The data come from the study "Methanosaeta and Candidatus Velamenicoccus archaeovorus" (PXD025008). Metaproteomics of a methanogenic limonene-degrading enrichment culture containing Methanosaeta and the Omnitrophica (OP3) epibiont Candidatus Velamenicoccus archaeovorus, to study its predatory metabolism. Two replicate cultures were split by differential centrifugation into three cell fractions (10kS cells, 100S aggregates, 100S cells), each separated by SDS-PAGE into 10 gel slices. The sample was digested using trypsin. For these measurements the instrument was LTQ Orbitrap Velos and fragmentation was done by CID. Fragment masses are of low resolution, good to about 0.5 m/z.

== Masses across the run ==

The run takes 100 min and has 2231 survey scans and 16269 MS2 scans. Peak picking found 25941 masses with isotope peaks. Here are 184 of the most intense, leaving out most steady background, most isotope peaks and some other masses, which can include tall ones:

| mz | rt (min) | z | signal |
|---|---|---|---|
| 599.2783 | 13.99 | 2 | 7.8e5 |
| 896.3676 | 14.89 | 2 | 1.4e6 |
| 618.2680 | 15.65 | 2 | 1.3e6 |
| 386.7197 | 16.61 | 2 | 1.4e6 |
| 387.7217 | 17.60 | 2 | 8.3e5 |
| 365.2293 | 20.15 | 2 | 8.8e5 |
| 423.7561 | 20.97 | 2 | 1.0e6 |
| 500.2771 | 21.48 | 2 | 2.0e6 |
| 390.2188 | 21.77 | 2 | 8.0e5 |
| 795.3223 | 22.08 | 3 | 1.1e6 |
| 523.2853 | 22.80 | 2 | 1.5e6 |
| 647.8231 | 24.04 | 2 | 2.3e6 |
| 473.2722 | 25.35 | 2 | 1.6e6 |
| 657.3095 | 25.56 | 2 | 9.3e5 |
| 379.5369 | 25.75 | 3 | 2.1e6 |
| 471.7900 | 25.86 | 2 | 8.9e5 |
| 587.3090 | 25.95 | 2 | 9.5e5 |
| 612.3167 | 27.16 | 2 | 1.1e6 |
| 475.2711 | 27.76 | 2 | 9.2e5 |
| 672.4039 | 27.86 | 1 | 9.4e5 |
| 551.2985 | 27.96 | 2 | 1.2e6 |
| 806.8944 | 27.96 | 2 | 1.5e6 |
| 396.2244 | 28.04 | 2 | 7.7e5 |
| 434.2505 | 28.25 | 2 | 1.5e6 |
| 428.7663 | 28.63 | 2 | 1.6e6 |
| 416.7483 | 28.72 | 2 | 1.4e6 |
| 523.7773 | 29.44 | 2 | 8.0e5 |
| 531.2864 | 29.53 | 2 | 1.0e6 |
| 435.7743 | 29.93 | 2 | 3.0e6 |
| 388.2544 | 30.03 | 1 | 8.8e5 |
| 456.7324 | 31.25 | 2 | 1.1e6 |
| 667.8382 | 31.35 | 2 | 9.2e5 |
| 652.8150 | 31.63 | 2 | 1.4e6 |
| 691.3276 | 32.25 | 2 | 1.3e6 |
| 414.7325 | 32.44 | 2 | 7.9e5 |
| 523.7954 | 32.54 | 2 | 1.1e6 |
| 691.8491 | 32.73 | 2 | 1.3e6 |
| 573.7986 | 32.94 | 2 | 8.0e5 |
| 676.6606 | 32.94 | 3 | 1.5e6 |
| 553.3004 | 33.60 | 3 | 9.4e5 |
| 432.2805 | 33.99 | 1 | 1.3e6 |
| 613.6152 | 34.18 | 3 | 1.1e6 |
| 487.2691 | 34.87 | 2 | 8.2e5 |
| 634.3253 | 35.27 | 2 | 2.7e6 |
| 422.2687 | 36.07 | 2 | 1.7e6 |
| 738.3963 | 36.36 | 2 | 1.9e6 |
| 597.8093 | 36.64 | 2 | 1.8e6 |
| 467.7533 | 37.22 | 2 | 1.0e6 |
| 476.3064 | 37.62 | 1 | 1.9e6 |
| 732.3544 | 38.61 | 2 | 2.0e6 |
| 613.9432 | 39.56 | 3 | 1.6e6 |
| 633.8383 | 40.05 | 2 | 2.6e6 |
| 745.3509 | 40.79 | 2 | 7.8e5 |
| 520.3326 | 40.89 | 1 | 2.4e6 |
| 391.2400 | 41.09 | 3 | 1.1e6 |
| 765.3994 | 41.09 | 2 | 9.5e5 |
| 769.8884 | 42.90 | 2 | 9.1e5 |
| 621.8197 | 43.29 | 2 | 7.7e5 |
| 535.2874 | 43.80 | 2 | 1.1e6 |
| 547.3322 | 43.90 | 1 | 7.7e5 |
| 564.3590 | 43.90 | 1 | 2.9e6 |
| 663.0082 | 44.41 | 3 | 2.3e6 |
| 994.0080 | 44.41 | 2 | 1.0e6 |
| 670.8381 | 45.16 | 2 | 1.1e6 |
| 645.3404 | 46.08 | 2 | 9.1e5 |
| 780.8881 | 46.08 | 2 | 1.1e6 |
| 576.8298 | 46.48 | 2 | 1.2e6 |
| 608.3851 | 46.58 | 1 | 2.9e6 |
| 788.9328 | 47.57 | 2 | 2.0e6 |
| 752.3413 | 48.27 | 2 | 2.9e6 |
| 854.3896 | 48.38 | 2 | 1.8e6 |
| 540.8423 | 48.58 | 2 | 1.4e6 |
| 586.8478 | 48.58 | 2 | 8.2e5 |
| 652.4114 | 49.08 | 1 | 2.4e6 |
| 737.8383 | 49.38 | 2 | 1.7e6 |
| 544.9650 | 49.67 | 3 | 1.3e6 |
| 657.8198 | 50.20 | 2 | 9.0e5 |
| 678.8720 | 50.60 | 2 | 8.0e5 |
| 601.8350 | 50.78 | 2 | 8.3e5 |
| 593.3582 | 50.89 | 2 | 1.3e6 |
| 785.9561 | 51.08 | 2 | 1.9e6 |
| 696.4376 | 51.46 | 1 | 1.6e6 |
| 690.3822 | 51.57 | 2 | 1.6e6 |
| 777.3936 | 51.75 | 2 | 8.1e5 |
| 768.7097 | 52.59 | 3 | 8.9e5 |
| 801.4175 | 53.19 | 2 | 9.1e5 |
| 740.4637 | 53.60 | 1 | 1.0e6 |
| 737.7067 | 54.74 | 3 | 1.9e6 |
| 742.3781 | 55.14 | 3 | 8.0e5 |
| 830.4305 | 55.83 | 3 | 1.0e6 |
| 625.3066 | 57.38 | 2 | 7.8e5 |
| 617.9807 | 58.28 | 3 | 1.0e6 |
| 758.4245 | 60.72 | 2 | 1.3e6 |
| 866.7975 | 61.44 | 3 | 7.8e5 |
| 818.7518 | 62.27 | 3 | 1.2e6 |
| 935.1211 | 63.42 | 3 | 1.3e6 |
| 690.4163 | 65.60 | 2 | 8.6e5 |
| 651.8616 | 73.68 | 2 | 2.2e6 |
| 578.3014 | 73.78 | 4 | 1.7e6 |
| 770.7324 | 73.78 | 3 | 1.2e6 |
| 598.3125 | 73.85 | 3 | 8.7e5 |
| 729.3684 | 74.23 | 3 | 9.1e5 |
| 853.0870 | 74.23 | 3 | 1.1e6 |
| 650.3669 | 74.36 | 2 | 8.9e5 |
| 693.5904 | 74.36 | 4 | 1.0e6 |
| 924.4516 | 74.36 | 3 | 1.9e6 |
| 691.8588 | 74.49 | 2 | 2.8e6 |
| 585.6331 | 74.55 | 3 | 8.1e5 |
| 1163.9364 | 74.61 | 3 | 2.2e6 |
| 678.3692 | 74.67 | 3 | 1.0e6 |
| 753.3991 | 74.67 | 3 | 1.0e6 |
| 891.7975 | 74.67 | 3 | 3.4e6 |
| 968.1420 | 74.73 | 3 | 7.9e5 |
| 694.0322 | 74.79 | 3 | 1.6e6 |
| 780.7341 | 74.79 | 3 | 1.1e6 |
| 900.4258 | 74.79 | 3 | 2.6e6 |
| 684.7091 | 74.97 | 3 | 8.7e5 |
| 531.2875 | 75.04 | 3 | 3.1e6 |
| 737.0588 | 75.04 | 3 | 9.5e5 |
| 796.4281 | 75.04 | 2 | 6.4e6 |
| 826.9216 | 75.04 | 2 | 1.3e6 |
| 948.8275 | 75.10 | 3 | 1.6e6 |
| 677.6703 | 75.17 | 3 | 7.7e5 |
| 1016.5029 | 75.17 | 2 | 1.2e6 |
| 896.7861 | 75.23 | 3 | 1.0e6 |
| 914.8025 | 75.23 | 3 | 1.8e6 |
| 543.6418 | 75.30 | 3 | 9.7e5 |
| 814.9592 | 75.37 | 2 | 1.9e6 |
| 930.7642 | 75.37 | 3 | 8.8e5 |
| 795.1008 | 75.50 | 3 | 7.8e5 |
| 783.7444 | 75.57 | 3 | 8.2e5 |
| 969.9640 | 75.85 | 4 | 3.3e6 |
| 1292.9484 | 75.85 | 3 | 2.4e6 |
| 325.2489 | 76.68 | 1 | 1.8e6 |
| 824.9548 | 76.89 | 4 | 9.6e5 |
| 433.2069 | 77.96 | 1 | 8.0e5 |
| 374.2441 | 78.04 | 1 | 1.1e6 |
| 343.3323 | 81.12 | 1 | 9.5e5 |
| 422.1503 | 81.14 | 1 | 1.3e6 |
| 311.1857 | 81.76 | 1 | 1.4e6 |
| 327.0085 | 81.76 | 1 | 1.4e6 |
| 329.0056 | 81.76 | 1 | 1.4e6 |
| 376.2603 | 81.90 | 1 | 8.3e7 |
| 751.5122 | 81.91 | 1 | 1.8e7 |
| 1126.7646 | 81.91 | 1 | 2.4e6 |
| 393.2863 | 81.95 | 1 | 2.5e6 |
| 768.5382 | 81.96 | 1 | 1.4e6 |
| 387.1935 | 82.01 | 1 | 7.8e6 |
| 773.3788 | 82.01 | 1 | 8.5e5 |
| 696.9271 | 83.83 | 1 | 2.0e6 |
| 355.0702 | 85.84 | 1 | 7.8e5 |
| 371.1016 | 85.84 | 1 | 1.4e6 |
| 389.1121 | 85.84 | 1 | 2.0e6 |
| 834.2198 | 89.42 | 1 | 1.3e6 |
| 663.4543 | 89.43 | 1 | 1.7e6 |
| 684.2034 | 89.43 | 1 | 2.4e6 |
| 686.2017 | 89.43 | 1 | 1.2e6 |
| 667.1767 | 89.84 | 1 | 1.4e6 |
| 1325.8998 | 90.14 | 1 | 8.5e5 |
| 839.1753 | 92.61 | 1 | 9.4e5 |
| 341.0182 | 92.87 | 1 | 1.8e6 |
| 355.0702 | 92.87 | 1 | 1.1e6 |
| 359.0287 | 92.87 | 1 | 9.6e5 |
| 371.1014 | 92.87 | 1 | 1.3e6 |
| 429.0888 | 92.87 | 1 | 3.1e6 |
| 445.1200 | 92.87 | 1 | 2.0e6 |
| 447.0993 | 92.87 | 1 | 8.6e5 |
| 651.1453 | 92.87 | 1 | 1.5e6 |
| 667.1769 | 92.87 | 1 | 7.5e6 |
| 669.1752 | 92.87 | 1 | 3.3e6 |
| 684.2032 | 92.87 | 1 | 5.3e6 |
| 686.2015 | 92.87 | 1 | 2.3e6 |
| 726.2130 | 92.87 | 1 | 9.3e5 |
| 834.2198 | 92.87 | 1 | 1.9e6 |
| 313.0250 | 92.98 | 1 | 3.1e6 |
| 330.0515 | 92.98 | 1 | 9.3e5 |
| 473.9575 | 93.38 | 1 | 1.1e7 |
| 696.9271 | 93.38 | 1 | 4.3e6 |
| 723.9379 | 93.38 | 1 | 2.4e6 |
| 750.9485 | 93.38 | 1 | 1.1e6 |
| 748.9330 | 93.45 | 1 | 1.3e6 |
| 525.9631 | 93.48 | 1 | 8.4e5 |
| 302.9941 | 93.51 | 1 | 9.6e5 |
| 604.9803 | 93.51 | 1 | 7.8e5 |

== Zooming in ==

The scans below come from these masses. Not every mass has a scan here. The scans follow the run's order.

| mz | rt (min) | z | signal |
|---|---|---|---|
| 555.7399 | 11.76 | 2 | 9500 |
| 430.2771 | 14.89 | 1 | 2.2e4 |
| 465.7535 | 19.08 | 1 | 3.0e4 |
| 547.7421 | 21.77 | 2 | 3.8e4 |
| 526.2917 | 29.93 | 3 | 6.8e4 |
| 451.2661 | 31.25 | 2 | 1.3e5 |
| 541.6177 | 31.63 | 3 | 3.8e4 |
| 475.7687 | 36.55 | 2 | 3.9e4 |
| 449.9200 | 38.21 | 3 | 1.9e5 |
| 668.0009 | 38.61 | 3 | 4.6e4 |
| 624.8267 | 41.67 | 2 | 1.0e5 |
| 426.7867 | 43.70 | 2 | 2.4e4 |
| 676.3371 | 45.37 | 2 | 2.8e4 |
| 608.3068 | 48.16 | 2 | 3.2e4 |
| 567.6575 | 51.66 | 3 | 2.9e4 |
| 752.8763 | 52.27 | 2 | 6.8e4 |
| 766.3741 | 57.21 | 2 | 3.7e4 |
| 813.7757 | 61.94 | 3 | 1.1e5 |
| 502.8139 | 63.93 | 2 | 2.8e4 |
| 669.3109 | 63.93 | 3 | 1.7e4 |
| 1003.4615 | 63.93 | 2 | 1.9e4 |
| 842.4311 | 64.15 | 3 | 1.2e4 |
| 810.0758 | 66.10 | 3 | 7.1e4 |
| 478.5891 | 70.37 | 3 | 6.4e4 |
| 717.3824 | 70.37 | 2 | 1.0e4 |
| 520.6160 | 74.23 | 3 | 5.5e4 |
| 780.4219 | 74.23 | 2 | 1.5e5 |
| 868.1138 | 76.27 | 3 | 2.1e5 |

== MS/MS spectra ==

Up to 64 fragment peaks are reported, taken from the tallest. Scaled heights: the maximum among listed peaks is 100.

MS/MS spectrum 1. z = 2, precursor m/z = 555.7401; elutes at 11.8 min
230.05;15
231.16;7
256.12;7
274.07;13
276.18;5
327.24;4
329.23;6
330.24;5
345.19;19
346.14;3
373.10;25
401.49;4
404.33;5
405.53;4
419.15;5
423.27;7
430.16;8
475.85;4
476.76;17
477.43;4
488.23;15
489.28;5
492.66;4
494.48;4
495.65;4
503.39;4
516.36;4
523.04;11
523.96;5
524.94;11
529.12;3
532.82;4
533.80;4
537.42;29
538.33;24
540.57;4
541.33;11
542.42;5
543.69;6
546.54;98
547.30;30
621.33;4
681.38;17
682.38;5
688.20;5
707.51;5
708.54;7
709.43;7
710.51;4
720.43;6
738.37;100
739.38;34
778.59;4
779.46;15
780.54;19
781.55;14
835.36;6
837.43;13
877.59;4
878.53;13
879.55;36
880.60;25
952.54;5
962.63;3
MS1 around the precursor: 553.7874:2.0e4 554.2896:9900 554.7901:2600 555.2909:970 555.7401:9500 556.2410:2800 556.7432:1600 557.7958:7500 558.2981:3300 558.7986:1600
Candidate peptides: {"GTDVGEEM[Oxidation]TR": "99%"}
What each peak is:
256.12  b3-H2O
274.07  b3
276.18  y2
345.19  a4
373.10  b4
423.27  y3
430.16  b5
476.76  y8²⁺
541.33  b6-H2O
542.42  b6-H2O iso1
546.54  precursor-H2O²⁺
681.38  y5
682.38  y5 iso1
688.20  b7
738.37  y6
739.38  y6 iso1
835.36  b8
837.43  y7
952.54  y8

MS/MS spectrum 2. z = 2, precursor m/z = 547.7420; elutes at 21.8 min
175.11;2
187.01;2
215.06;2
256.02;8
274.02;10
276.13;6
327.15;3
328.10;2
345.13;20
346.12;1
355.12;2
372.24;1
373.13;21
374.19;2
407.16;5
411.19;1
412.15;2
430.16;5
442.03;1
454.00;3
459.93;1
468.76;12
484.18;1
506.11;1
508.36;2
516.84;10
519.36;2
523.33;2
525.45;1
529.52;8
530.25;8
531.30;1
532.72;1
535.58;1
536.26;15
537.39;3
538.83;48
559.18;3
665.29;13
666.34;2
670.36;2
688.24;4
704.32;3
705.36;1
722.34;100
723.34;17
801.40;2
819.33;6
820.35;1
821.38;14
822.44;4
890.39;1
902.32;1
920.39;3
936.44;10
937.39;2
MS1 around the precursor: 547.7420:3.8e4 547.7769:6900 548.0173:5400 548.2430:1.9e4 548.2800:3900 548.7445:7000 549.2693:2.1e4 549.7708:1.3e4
Relative to scan 1, the neutral mass is about 16.00 Da lighter. The peaks in common include that scan's b3, b4, b5, b7 and y2. Shifted by that mass: scan 1's b8 to 819.33, y3 to 407.16, y5 to 665.29, y6 to 722.34, y7 to 821.38.
Candidate peptides: {"GTDVGEEMTR": "99%"}
What each peak is:
175.11  y1
256.02  b3-H2O
274.02  b3
276.13  y2
345.13  a4
373.13  b4
374.19  b4 iso1
407.16  y3
412.15  b5-H2O
430.16  b5
468.76  y8²⁺
536.26  y4
537.39  y4 iso1
538.83  precursor-H2O²⁺
559.18  b6
665.29  y5
666.34  y5 iso1
670.36  b7-H2O
688.24  b7
704.32  y6-H2O
722.34  y6
723.34  y6 iso1
819.33  b8
820.35  b8 iso1
821.38  y7
822.44  y7 iso1
920.39  b9
936.44  y8
937.39  y8 iso1

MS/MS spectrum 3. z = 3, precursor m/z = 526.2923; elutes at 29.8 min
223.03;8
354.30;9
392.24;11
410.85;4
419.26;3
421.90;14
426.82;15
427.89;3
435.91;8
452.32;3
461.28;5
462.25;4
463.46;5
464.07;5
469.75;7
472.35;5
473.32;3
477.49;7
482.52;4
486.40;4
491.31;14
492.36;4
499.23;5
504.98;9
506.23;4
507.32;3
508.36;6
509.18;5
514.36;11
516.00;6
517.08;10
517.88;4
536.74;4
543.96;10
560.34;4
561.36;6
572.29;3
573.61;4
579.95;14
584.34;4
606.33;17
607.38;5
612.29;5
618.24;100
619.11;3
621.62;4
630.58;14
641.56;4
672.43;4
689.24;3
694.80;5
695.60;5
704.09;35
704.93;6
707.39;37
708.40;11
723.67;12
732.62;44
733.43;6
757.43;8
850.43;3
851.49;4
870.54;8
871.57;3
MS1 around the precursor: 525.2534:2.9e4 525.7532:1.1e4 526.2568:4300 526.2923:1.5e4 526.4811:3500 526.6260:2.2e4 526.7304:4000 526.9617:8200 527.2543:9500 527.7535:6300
Candidate peptides: {"LGM[Oxidation]TKPLITDVGSTK": "99%"}
What each peak is:
354.30  y7²⁺
392.24  y4
410.85  y8²⁺
419.26  b4
426.82  b8-H2O²⁺
435.91  b8²⁺
486.40  b9²⁺
491.31  y5
492.36  y5 iso1
516.00  y10²⁺
543.96  b10²⁺
579.95  y11²⁺
606.33  y6
607.38  y6 iso1
630.58  y12²⁺
704.09  y13²⁺
707.39  y7
708.40  y7 iso1
732.62  y14²⁺
757.43  b7
870.54  b8
871.57  b8 iso1

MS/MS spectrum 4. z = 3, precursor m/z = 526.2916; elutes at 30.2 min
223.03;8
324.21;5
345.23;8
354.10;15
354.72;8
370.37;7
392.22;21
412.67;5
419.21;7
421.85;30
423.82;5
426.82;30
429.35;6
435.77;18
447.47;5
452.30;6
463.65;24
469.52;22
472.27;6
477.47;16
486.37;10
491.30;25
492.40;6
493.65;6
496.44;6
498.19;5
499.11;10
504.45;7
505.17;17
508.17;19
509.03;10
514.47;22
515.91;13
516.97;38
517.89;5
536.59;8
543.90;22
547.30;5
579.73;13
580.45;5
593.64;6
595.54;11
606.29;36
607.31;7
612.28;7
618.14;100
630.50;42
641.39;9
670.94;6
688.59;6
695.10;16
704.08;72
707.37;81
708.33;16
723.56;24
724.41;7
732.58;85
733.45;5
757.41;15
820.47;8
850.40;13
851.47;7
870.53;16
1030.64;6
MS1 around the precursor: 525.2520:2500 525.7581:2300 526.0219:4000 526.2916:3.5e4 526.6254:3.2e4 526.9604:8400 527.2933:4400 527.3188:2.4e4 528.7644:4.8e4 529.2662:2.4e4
Same precursor as scan 3 and at about the same time. Recurring here: that scan's y6, y7, y7²⁺, y10²⁺, y11²⁺, y12²⁺, y13²⁺ and y14²⁺.
Candidate peptides: {"LGM[Oxidation]TKPLITDVGSTK": "99%"}
What each peak is:
345.23  y7-H2O²⁺
354.10  y7²⁺
370.37  b7-H2O²⁺
392.22  y4
419.21  b4
426.82  b8-H2O²⁺
435.77  b8²⁺
477.47  b9-H2O²⁺
486.37  b9²⁺
491.30  y5
492.40  y5 iso1
515.91  y10²⁺
543.90  b10²⁺
547.30  b5
579.73  y11²⁺
606.29  y6
607.31  y6 iso1
630.50  y12²⁺
695.10  y13-H2O²⁺
704.08  y13²⁺
707.37  y7
708.33  y7 iso1
723.56  y14-H2O²⁺
732.58  y14²⁺
757.41  b7
820.47  y8
870.53  b8
1030.64  y10

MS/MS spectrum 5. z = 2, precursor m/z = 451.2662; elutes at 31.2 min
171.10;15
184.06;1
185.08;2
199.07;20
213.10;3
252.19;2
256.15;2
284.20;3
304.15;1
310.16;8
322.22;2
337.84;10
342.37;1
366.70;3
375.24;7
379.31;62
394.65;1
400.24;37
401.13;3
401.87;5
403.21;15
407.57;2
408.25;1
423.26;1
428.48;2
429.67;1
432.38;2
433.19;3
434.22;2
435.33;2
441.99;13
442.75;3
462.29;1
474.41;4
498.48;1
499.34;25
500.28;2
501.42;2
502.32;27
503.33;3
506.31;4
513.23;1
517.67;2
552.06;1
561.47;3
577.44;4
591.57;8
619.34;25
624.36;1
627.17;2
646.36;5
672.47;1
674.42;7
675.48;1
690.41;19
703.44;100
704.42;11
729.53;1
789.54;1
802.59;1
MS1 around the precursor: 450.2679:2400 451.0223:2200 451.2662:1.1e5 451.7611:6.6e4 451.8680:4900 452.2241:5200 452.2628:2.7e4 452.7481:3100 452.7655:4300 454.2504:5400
Candidate peptides: {"VVGFVPAGR": "99%"}
What each peak is:
171.10  a2
199.07  b2
256.15  b3
375.24  a4
400.24  y4
401.13  y4 iso1
401.87  y8²⁺
403.21  b4
474.41  a5
499.34  y5
500.28  y5 iso1
502.32  b5
503.33  b5 iso1
646.36  y6
703.44  y7
704.42  y7 iso1

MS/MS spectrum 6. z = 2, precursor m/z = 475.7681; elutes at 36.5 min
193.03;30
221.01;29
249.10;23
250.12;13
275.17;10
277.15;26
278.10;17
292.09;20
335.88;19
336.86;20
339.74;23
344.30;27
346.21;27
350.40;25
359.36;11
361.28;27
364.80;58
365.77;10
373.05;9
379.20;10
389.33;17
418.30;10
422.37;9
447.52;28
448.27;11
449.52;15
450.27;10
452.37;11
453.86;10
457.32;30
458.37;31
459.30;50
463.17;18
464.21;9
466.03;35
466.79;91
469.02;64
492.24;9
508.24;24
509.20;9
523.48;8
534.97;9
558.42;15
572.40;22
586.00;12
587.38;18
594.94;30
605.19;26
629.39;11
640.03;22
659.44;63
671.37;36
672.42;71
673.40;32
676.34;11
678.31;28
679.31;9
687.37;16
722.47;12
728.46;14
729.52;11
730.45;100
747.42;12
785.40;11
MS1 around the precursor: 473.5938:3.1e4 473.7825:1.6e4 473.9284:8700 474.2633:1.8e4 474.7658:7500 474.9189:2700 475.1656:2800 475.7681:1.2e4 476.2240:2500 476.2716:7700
Candidate peptides: {"GYASILAAGK": "99%"}
What each peak is:
193.03  a2
221.01  b2
275.17  y3
292.09  b3
346.21  y4
379.20  b4
459.30  y5
466.79  precursor-H2O²⁺
492.24  b5
572.40  y6
659.44  y7
676.34  b7
730.45  y8
747.42  b8

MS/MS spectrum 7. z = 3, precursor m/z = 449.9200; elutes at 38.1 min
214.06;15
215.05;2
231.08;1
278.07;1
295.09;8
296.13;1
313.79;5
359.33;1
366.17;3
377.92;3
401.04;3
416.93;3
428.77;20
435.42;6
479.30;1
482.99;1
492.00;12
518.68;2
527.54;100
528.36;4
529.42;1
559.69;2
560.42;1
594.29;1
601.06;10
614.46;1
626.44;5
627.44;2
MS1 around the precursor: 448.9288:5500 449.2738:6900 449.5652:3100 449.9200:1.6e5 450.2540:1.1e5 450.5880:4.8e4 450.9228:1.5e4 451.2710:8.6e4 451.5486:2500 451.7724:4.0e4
Candidate peptides: {"FM[Oxidation]AIDKPGILAR": "99%"}
What each peak is:
295.09  b2
313.79  y6²⁺
366.17  b3
377.92  y7²⁺
435.42  y8²⁺
492.00  y9²⁺
527.54  y10²⁺
601.06  y11²⁺
626.44  y6
627.44  y6 iso1

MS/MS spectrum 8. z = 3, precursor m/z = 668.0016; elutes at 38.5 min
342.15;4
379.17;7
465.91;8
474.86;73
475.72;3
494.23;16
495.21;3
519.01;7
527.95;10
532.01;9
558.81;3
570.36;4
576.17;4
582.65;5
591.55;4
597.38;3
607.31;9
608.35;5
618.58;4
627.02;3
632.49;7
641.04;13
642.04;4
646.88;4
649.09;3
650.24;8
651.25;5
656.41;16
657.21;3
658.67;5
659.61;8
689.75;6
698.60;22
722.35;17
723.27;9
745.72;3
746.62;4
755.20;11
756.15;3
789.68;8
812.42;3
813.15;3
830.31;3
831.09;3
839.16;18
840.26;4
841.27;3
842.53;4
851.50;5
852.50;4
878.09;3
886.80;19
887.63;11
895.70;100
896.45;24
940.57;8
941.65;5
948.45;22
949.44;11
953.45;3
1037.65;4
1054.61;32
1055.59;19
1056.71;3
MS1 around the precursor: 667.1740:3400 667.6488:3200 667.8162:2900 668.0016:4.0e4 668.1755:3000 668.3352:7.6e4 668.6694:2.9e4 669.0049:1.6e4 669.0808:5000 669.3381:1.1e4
Candidate peptides: {"VILVREETNPEDIDGM[Oxidation]R": "99%"}
What each peak is:
379.17  y3
465.91  y8-H2O²⁺
474.86  y8²⁺
494.23  y4
495.21  y4 iso1
527.95  b9²⁺
532.01  y9²⁺
607.31  y5
641.04  b11²⁺
646.88  y11²⁺
698.60  b12²⁺
722.35  y6
723.27  y6 iso1
755.20  b13²⁺
789.68  y13²⁺
812.42  b14²⁺
839.16  y14²⁺
851.50  y7
895.70  y15²⁺
940.57  b8
941.65  b8 iso1
948.45  y8
949.44  y8 iso1
1054.61  b9
1055.59  b9 iso1

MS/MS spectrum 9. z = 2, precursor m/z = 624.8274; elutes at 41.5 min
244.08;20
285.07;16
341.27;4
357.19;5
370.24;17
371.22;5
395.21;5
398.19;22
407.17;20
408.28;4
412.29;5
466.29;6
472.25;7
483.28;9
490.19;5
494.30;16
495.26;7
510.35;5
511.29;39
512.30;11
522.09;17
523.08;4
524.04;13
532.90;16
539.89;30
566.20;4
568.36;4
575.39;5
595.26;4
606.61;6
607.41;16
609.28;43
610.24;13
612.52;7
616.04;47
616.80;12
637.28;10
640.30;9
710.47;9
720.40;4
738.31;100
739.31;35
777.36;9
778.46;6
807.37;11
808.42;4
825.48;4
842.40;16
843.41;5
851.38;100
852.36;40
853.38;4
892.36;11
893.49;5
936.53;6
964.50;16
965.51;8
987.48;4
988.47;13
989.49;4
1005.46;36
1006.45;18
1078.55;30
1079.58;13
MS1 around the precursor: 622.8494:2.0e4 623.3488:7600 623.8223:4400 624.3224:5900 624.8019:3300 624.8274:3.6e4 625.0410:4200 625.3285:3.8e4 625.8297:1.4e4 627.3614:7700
Candidate peptides: {"VANLLESDYPK": "99%"}
What each peak is:
244.08  y2
285.07  b3
370.24  a4
398.19  b4
407.17  y3
408.28  y3 iso1
494.30  b5-NH3
495.26  b5-NH3 iso1
511.29  b5
512.30  b5 iso1
522.09  y4
523.08  y4 iso1
539.89  y9²⁺
575.39  y10²⁺
609.28  y5
610.24  y5 iso1
616.04  precursor-H2O²⁺
640.30  b6
720.40  y6-H2O
738.31  y6
739.31  y6 iso1
825.48  b8-NH3
842.40  b8
843.41  b8 iso1
851.38  y7
852.36  y7 iso1
964.50  y8
965.51  y8 iso1
987.48  b9-H2O
988.47  b9-NH3
989.49  b9-NH3 iso1
1005.46  b9
1006.45  b9 iso1
1078.55  y9
1079.58  y9 iso1

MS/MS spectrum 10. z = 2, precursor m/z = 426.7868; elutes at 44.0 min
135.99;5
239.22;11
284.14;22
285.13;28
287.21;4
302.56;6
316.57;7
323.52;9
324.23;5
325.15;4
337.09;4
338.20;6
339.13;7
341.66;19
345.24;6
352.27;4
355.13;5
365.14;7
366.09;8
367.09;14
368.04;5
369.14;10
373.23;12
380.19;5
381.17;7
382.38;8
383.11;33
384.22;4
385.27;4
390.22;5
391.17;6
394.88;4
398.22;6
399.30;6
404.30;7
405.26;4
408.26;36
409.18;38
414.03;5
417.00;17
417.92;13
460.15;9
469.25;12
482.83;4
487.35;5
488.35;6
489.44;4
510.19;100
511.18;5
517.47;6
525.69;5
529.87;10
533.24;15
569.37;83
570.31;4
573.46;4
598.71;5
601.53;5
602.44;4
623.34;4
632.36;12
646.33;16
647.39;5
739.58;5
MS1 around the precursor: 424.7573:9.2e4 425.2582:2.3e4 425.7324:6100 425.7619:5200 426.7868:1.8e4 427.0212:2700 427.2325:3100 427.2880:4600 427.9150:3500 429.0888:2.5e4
Candidate peptides: no peptide assigned

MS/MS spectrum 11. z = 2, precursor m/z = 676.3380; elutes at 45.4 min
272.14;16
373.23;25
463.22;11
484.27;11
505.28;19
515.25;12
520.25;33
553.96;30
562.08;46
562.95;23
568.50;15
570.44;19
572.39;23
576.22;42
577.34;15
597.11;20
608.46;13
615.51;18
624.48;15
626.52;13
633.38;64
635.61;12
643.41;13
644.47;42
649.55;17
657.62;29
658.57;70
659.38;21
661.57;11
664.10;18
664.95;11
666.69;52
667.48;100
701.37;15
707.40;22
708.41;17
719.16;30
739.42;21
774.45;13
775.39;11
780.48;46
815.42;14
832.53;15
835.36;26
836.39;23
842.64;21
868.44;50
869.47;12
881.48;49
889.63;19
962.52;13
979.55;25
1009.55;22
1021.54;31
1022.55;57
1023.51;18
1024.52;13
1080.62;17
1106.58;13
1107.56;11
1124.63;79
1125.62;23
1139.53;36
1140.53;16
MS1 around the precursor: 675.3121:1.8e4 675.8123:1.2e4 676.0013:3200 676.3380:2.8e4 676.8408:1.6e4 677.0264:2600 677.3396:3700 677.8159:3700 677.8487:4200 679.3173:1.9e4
Candidate peptides: {"NIDQTFLM[Oxidation]TPR": "99%"}
What each peak is:
272.14  y2
373.23  y3
505.28  y8²⁺
520.25  y4
572.39  b5
633.38  y5
667.48  precursor-H2O²⁺
701.37  b6-H2O
780.48  y6
815.42  b7-NH3
832.53  b7
881.48  y7
962.52  b8-NH3
979.55  b8
1009.55  y8
1080.62  b9
1106.58  y9-H2O
1124.63  y9
1125.62  y9 iso1

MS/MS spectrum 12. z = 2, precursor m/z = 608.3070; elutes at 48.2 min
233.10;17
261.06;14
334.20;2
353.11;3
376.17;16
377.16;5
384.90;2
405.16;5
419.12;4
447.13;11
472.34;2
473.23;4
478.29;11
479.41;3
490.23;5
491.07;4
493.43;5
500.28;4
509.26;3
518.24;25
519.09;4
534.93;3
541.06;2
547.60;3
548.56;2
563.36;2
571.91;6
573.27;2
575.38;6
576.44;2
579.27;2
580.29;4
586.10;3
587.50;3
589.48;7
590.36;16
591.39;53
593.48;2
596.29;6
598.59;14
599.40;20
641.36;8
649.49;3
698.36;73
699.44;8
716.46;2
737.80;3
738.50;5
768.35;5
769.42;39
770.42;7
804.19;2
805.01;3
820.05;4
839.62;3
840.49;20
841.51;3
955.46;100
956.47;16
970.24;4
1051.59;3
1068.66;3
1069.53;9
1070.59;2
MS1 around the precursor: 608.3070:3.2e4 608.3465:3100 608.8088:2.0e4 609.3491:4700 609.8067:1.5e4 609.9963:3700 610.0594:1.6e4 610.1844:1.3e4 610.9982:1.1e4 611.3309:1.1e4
Candidate peptides: {"FLDAAGYTMVK": "99%"}
What each peak is:
233.10  a2
261.06  b2
376.17  b3
447.13  b4
478.29  y4
479.41  y4 iso1
500.28  b5-H2O
518.24  b5
519.09  b5 iso1
575.38  b6
576.44  b6 iso1
599.40  precursor-H2O²⁺
641.36  y5
698.36  y6
699.44  y6 iso1
738.50  b7
769.42  y7
770.42  y7 iso1
840.49  y8
841.51  y8 iso1
955.46  y9
956.47  y9 iso1
1068.66  y10
1069.53  b10
1070.59  b10 iso1

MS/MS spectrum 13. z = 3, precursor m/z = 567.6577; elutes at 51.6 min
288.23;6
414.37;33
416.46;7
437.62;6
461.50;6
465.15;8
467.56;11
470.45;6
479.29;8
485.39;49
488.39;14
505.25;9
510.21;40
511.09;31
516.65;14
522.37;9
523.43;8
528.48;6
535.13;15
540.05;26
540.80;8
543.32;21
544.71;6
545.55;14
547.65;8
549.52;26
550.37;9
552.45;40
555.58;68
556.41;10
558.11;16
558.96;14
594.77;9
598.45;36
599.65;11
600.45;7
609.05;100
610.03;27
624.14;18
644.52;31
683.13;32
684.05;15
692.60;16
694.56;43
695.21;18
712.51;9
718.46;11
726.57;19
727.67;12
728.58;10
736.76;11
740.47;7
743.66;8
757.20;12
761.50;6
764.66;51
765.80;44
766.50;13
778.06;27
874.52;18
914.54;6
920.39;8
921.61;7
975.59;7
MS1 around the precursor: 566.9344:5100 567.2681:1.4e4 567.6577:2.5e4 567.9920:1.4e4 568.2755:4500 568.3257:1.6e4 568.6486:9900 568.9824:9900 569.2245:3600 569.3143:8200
Candidate peptides: {"GLFGKEEITQIAPAVK": "99%"}
What each peak is:
414.37  y4
479.29  b9-H2O²⁺
485.39  y5
488.39  b9²⁺
552.45  b10²⁺
598.45  y6
599.65  y6 iso1
609.05  b11²⁺
644.52  b12²⁺
692.60  y13²⁺
726.57  y7
727.67  y7 iso1
761.50  b7
778.06  b15²⁺
874.52  b8
975.59  b9

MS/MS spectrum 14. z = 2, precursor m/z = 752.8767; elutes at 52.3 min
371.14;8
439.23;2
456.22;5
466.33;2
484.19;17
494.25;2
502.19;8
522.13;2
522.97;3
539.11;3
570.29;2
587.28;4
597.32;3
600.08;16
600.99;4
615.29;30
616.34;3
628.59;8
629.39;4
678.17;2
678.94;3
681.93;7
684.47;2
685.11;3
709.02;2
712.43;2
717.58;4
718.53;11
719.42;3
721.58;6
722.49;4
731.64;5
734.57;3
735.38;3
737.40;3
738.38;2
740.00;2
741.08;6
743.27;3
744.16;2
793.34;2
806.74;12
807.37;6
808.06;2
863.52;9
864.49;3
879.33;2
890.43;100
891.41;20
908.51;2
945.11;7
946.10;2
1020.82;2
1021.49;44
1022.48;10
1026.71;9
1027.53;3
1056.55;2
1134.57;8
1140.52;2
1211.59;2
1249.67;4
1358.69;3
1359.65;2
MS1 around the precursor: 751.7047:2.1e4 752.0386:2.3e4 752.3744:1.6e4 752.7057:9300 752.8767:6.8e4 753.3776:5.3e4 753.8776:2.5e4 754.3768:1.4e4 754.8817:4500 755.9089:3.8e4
Candidate peptides: {"AALDIMPNNAEAFK": "99%"}
What each peak is:
371.14  b4
456.22  a5
466.33  b5-H2O
484.19  b5
494.25  y4
587.28  a6
597.32  b6-H2O
615.29  b6
616.34  b6 iso1
681.93  y12²⁺
712.43  b7
793.34  y7
890.43  y8
891.41  y8 iso1
1021.49  y9
1022.48  y9 iso1
1134.57  y10
1140.52  b11
1211.59  b12
1249.67  y11
1358.69  b13
1359.65  b13 iso1

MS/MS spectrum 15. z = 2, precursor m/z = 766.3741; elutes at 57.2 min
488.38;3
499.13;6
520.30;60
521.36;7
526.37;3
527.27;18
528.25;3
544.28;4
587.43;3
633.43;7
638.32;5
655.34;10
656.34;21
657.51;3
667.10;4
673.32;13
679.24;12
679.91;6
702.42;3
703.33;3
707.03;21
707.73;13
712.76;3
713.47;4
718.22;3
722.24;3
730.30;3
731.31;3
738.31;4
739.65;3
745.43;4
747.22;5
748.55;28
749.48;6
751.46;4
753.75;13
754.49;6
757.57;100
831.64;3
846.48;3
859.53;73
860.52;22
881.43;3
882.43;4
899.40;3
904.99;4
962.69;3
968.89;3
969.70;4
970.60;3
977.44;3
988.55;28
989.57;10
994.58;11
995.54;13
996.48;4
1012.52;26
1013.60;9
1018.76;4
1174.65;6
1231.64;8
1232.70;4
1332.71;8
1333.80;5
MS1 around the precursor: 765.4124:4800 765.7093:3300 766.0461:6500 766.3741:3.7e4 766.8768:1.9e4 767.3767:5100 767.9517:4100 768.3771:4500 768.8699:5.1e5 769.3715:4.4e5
Candidate peptides: {"QATGWEPEIPFEK": "99%"}
What each peak is:
520.30  y4
521.36  y4 iso1
526.37  b5-H2O
527.27  b5-NH3
528.25  b5-NH3 iso1
544.28  b5
633.43  y5
655.34  b6-H2O
656.34  b6-NH3
657.51  b6-NH3 iso1
673.32  b6
702.42  y12²⁺
745.43  y6-NH3
757.57  precursor-H2O²⁺
859.53  y7
860.52  y7 iso1
881.43  b8-H2O
882.43  b8-NH3
899.40  b8
988.55  y8
989.57  y8 iso1
994.58  b9-H2O
995.54  b9-NH3
996.48  b9-NH3 iso1
1012.52  b9
1013.60  b9 iso1
1174.65  y9
1231.64  y10
1232.70  y10 iso1
1332.71  y11
1333.80  y11 iso1

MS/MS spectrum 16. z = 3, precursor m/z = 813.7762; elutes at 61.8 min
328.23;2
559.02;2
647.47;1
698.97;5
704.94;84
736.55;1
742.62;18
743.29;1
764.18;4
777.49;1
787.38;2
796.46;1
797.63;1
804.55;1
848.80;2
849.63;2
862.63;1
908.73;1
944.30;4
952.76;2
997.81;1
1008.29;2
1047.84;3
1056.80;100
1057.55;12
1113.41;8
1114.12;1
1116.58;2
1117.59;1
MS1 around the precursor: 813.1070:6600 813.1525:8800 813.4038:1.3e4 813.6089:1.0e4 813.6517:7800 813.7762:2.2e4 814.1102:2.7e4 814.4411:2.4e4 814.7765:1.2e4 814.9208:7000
Candidate peptides: {"TLIPQADIVSIATPTSTHFEVAK": "90%"}
What each peak is:
704.94  y20³⁺
742.62  y21³⁺
944.30  y18²⁺
1008.29  y19²⁺
1047.84  y20-H2O²⁺
1056.80  y20²⁺
1113.41  y21²⁺
1116.58  y10
1117.59  y10 iso1

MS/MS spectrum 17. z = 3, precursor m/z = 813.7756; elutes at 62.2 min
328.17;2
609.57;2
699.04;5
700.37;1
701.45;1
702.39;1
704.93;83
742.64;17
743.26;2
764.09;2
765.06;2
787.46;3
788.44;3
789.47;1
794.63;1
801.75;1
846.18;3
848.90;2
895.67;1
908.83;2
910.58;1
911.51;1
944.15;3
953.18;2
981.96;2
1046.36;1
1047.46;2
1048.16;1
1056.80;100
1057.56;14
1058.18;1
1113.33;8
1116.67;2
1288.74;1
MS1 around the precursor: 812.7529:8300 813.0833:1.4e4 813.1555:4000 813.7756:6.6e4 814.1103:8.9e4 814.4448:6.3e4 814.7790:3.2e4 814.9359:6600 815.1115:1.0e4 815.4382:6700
The same precursor as scan 16 and at about the same time. Shared peaks include that scan's y10, y18²⁺, y20²⁺, y20³⁺, y21²⁺ and y21³⁺.
Candidate peptides: {"TLIPQADIVSIATPTSTHFEVAK": "90%"}
What each peak is:
704.93  y20³⁺
742.64  y21³⁺
944.15  y18²⁺
1047.46  y20-H2O²⁺
1056.80  y20²⁺
1113.33  y21²⁺
1116.67  y10

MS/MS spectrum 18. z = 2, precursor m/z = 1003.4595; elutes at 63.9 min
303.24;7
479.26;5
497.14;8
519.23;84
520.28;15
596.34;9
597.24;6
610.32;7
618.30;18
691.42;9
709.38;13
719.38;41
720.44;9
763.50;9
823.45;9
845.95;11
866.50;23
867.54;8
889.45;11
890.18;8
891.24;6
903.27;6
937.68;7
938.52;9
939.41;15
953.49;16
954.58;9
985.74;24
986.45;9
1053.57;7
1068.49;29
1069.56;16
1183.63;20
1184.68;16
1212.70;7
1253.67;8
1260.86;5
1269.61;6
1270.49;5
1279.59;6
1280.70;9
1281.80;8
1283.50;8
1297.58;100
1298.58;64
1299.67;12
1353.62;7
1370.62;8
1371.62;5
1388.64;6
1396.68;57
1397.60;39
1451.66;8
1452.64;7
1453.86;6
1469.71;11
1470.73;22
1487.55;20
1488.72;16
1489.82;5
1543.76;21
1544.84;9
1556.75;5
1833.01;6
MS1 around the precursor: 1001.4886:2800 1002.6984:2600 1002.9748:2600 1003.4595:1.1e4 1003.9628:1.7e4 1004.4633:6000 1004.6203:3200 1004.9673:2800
Candidate peptides: {"IDSFFVNDDSFTVSEQR": "99%"}
What each peak is:
303.24  y2
519.23  y4
520.28  y4 iso1
610.32  b5
618.30  y5
691.42  b6-H2O
709.38  b6
719.38  y6
720.44  y6 iso1
763.50  y13-H2O²⁺
823.45  b7
845.95  y14²⁺
866.50  y7
867.54  y7 iso1
889.45  y15²⁺
938.52  b8
953.49  y8
954.58  y8 iso1
1053.57  b9
1068.49  y9
1069.56  y9 iso1
1183.63  y10
1184.68  y10 iso1
1269.61  b11-H2O
1279.59  y11-H2O
1297.58  y11
1298.58  y11 iso1
1370.62  b12-H2O
1388.64  b12
1396.68  y12
1397.60  y12 iso1
1469.71  b13-H2O
1470.73  b13-NH3
1487.55  b13
1488.72  b13 iso1
1543.76  y13
1544.84  y13 iso1
1556.75  b14-H2O

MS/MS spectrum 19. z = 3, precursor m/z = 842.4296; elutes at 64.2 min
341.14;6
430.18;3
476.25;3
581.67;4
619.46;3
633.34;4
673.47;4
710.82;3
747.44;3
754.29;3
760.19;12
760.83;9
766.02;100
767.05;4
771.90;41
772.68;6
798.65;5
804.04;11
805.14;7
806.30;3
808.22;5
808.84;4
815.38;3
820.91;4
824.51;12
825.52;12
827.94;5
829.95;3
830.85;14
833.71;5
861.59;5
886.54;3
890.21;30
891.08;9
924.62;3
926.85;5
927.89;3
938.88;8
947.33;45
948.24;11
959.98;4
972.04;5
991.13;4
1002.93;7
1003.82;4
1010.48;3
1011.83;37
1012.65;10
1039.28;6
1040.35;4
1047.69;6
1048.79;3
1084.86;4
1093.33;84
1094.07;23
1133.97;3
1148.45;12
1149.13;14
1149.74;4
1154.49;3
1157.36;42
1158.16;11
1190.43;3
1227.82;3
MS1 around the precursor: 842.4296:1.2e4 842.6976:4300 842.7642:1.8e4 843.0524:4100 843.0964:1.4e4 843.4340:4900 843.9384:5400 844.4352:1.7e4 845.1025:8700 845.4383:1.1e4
Candidate peptides: {"LVQYENGDWQMLVDSKPYVIK": "99%"}
What each peak is:
341.14  b3
619.46  y5
633.34  b5
771.90  y19³⁺
804.04  y13²⁺
861.59  y14²⁺
890.21  y15²⁺ or b15²⁺
947.33  y16²⁺
1011.83  y17²⁺
1093.33  y18²⁺
1148.45  y19-H2O²⁺ or y19-NH3²⁺
1157.36  y19²⁺

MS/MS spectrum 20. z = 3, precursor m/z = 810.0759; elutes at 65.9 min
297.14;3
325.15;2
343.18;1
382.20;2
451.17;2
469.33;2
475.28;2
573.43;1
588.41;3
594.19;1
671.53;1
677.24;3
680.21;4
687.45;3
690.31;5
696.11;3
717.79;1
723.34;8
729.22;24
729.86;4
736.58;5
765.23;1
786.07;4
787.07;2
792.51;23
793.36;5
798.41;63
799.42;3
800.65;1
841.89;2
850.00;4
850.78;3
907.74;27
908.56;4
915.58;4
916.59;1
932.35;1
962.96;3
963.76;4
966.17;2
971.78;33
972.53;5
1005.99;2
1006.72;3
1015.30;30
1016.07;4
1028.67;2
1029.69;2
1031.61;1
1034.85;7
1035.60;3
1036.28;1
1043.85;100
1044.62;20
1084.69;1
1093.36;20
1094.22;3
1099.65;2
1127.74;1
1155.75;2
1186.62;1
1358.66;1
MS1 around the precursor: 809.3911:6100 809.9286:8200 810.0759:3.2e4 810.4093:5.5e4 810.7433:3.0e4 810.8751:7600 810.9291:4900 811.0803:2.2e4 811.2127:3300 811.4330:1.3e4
Candidate peptides: {"ENVGSQDQVITAFGGFNKIEFK": "90%"}
What each peak is:
325.15  b3-H2O
382.20  b4-H2O
677.24  y18³⁺
680.21  y12²⁺
729.22  y20³⁺
736.58  y13²⁺
786.07  y14²⁺
850.00  y15²⁺
907.74  y16²⁺
971.78  y17²⁺
1015.30  y18²⁺
1043.85  y19²⁺
1093.36  y20²⁺

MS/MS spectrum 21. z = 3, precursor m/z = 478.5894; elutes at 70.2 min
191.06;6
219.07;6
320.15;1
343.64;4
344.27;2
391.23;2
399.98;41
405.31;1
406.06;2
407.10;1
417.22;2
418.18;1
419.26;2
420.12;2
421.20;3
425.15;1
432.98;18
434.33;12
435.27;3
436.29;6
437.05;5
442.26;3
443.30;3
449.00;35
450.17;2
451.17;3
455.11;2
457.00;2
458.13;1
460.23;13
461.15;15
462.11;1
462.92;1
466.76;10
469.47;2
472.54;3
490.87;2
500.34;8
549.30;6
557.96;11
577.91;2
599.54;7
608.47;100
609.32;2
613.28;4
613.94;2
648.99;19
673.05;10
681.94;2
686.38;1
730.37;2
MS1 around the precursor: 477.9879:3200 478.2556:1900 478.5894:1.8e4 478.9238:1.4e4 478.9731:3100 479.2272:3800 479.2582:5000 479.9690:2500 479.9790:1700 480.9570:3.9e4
Candidate peptides: {"AFTDSLIHIFNR": "99%"}
What each peak is:
191.06  a2
219.07  b2
399.98  y6²⁺ or y10-H2O³⁺
419.26  y3-NH3
434.33  b8-H2O²⁺
436.29  y3
443.30  b8²⁺
457.00  y7²⁺
549.30  y4
557.96  y9²⁺
608.47  y10²⁺
673.05  y11-H2O²⁺
681.94  y11²⁺

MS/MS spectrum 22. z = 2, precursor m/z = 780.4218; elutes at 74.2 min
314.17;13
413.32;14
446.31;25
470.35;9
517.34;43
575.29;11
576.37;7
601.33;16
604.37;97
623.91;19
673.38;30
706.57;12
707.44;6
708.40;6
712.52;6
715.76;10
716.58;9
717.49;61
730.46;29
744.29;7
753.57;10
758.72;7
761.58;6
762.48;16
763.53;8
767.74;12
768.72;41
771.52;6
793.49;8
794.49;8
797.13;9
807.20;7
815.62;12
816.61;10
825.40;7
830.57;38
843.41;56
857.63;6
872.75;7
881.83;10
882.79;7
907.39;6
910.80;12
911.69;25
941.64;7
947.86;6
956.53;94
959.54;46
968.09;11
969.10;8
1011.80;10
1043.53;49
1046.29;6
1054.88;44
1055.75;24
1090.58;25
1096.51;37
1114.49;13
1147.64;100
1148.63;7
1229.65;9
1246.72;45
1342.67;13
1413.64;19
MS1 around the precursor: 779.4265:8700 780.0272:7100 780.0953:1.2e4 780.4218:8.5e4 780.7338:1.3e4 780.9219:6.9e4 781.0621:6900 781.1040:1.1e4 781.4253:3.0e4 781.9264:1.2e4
Candidate peptides: {"DVVVGMEIISADLAK": "99%"}
What each peak is:
314.17  b3
413.32  b4
446.31  y4
470.35  b5
517.34  y5
601.33  b6
604.37  y6
623.91  y12²⁺
673.38  y13²⁺
717.49  y7
730.46  b7
771.52  precursor-H2O²⁺
825.40  b8-H2O
830.57  y8
843.41  b8
941.64  y9-H2O
956.53  b9
959.54  y9
1043.53  b10
1090.58  y10
1096.51  b11-H2O
1114.49  b11
1147.64  y11
1148.63  y11 iso1
1229.65  b12
1246.72  y12
1342.67  b13
1413.64  b14

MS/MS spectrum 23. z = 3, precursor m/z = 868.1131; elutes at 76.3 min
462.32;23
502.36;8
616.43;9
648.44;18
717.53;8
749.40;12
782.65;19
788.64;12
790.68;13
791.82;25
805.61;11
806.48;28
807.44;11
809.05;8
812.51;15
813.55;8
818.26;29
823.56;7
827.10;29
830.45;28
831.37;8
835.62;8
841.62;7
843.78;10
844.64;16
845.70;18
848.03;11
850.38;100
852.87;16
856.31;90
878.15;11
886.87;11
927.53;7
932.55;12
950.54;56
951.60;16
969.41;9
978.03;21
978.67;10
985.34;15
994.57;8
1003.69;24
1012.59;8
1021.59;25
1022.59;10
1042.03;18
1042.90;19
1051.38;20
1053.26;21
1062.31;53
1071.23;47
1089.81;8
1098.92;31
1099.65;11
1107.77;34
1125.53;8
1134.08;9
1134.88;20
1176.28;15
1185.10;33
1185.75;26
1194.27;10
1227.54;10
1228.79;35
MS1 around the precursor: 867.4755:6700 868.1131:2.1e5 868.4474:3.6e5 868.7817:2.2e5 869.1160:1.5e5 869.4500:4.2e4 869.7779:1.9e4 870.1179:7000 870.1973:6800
Candidate peptides: not identified

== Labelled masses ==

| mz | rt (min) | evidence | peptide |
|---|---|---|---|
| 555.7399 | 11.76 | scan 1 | GTDVGEEM[Oxidation]TR |
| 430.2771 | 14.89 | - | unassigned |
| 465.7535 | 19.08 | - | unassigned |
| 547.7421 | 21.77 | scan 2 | GTDVGEEMTR |
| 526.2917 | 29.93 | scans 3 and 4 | LGM[Oxidation]TKPLITDVGSTK |
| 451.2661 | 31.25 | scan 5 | VVGFVPAGR |
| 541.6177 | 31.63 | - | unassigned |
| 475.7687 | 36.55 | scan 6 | GYASILAAGK |
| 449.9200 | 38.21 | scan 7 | FM[Oxidation]AIDKPGILAR |
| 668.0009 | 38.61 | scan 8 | VILVREETNPEDIDGM[Oxidation]R |
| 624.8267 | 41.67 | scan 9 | VANLLESDYPK |
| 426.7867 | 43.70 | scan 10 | unassigned |
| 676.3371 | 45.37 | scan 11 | NIDQTFLM[Oxidation]TPR |
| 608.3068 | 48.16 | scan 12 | FLDAAGYTMVK |
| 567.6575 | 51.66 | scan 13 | GLFGKEEITQIAPAVK |
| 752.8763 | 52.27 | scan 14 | AALDIMPNNAEAFK |
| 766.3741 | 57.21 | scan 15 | QATGWEPEIPFEK |
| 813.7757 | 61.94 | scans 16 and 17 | TLIPQADIVSIATPTSTHFEVAK |
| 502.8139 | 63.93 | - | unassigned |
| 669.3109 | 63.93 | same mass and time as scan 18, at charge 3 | IDSFFVNDDSFTVSEQR |
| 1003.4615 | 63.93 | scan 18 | IDSFFVNDDSFTVSEQR |
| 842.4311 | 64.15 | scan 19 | LVQYENGDWQMLVDSKPYVIK |
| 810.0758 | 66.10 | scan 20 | ENVGSQDQVITAFGGFNKIEFK |
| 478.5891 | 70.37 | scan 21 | AFTDSLIHIFNR |
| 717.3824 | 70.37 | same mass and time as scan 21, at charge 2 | AFTDSLIHIFNR |
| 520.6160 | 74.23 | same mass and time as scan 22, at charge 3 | DVVVGMEIISADLAK |
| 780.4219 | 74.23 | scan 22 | DVVVGMEIISADLAK |
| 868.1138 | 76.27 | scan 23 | unassigned |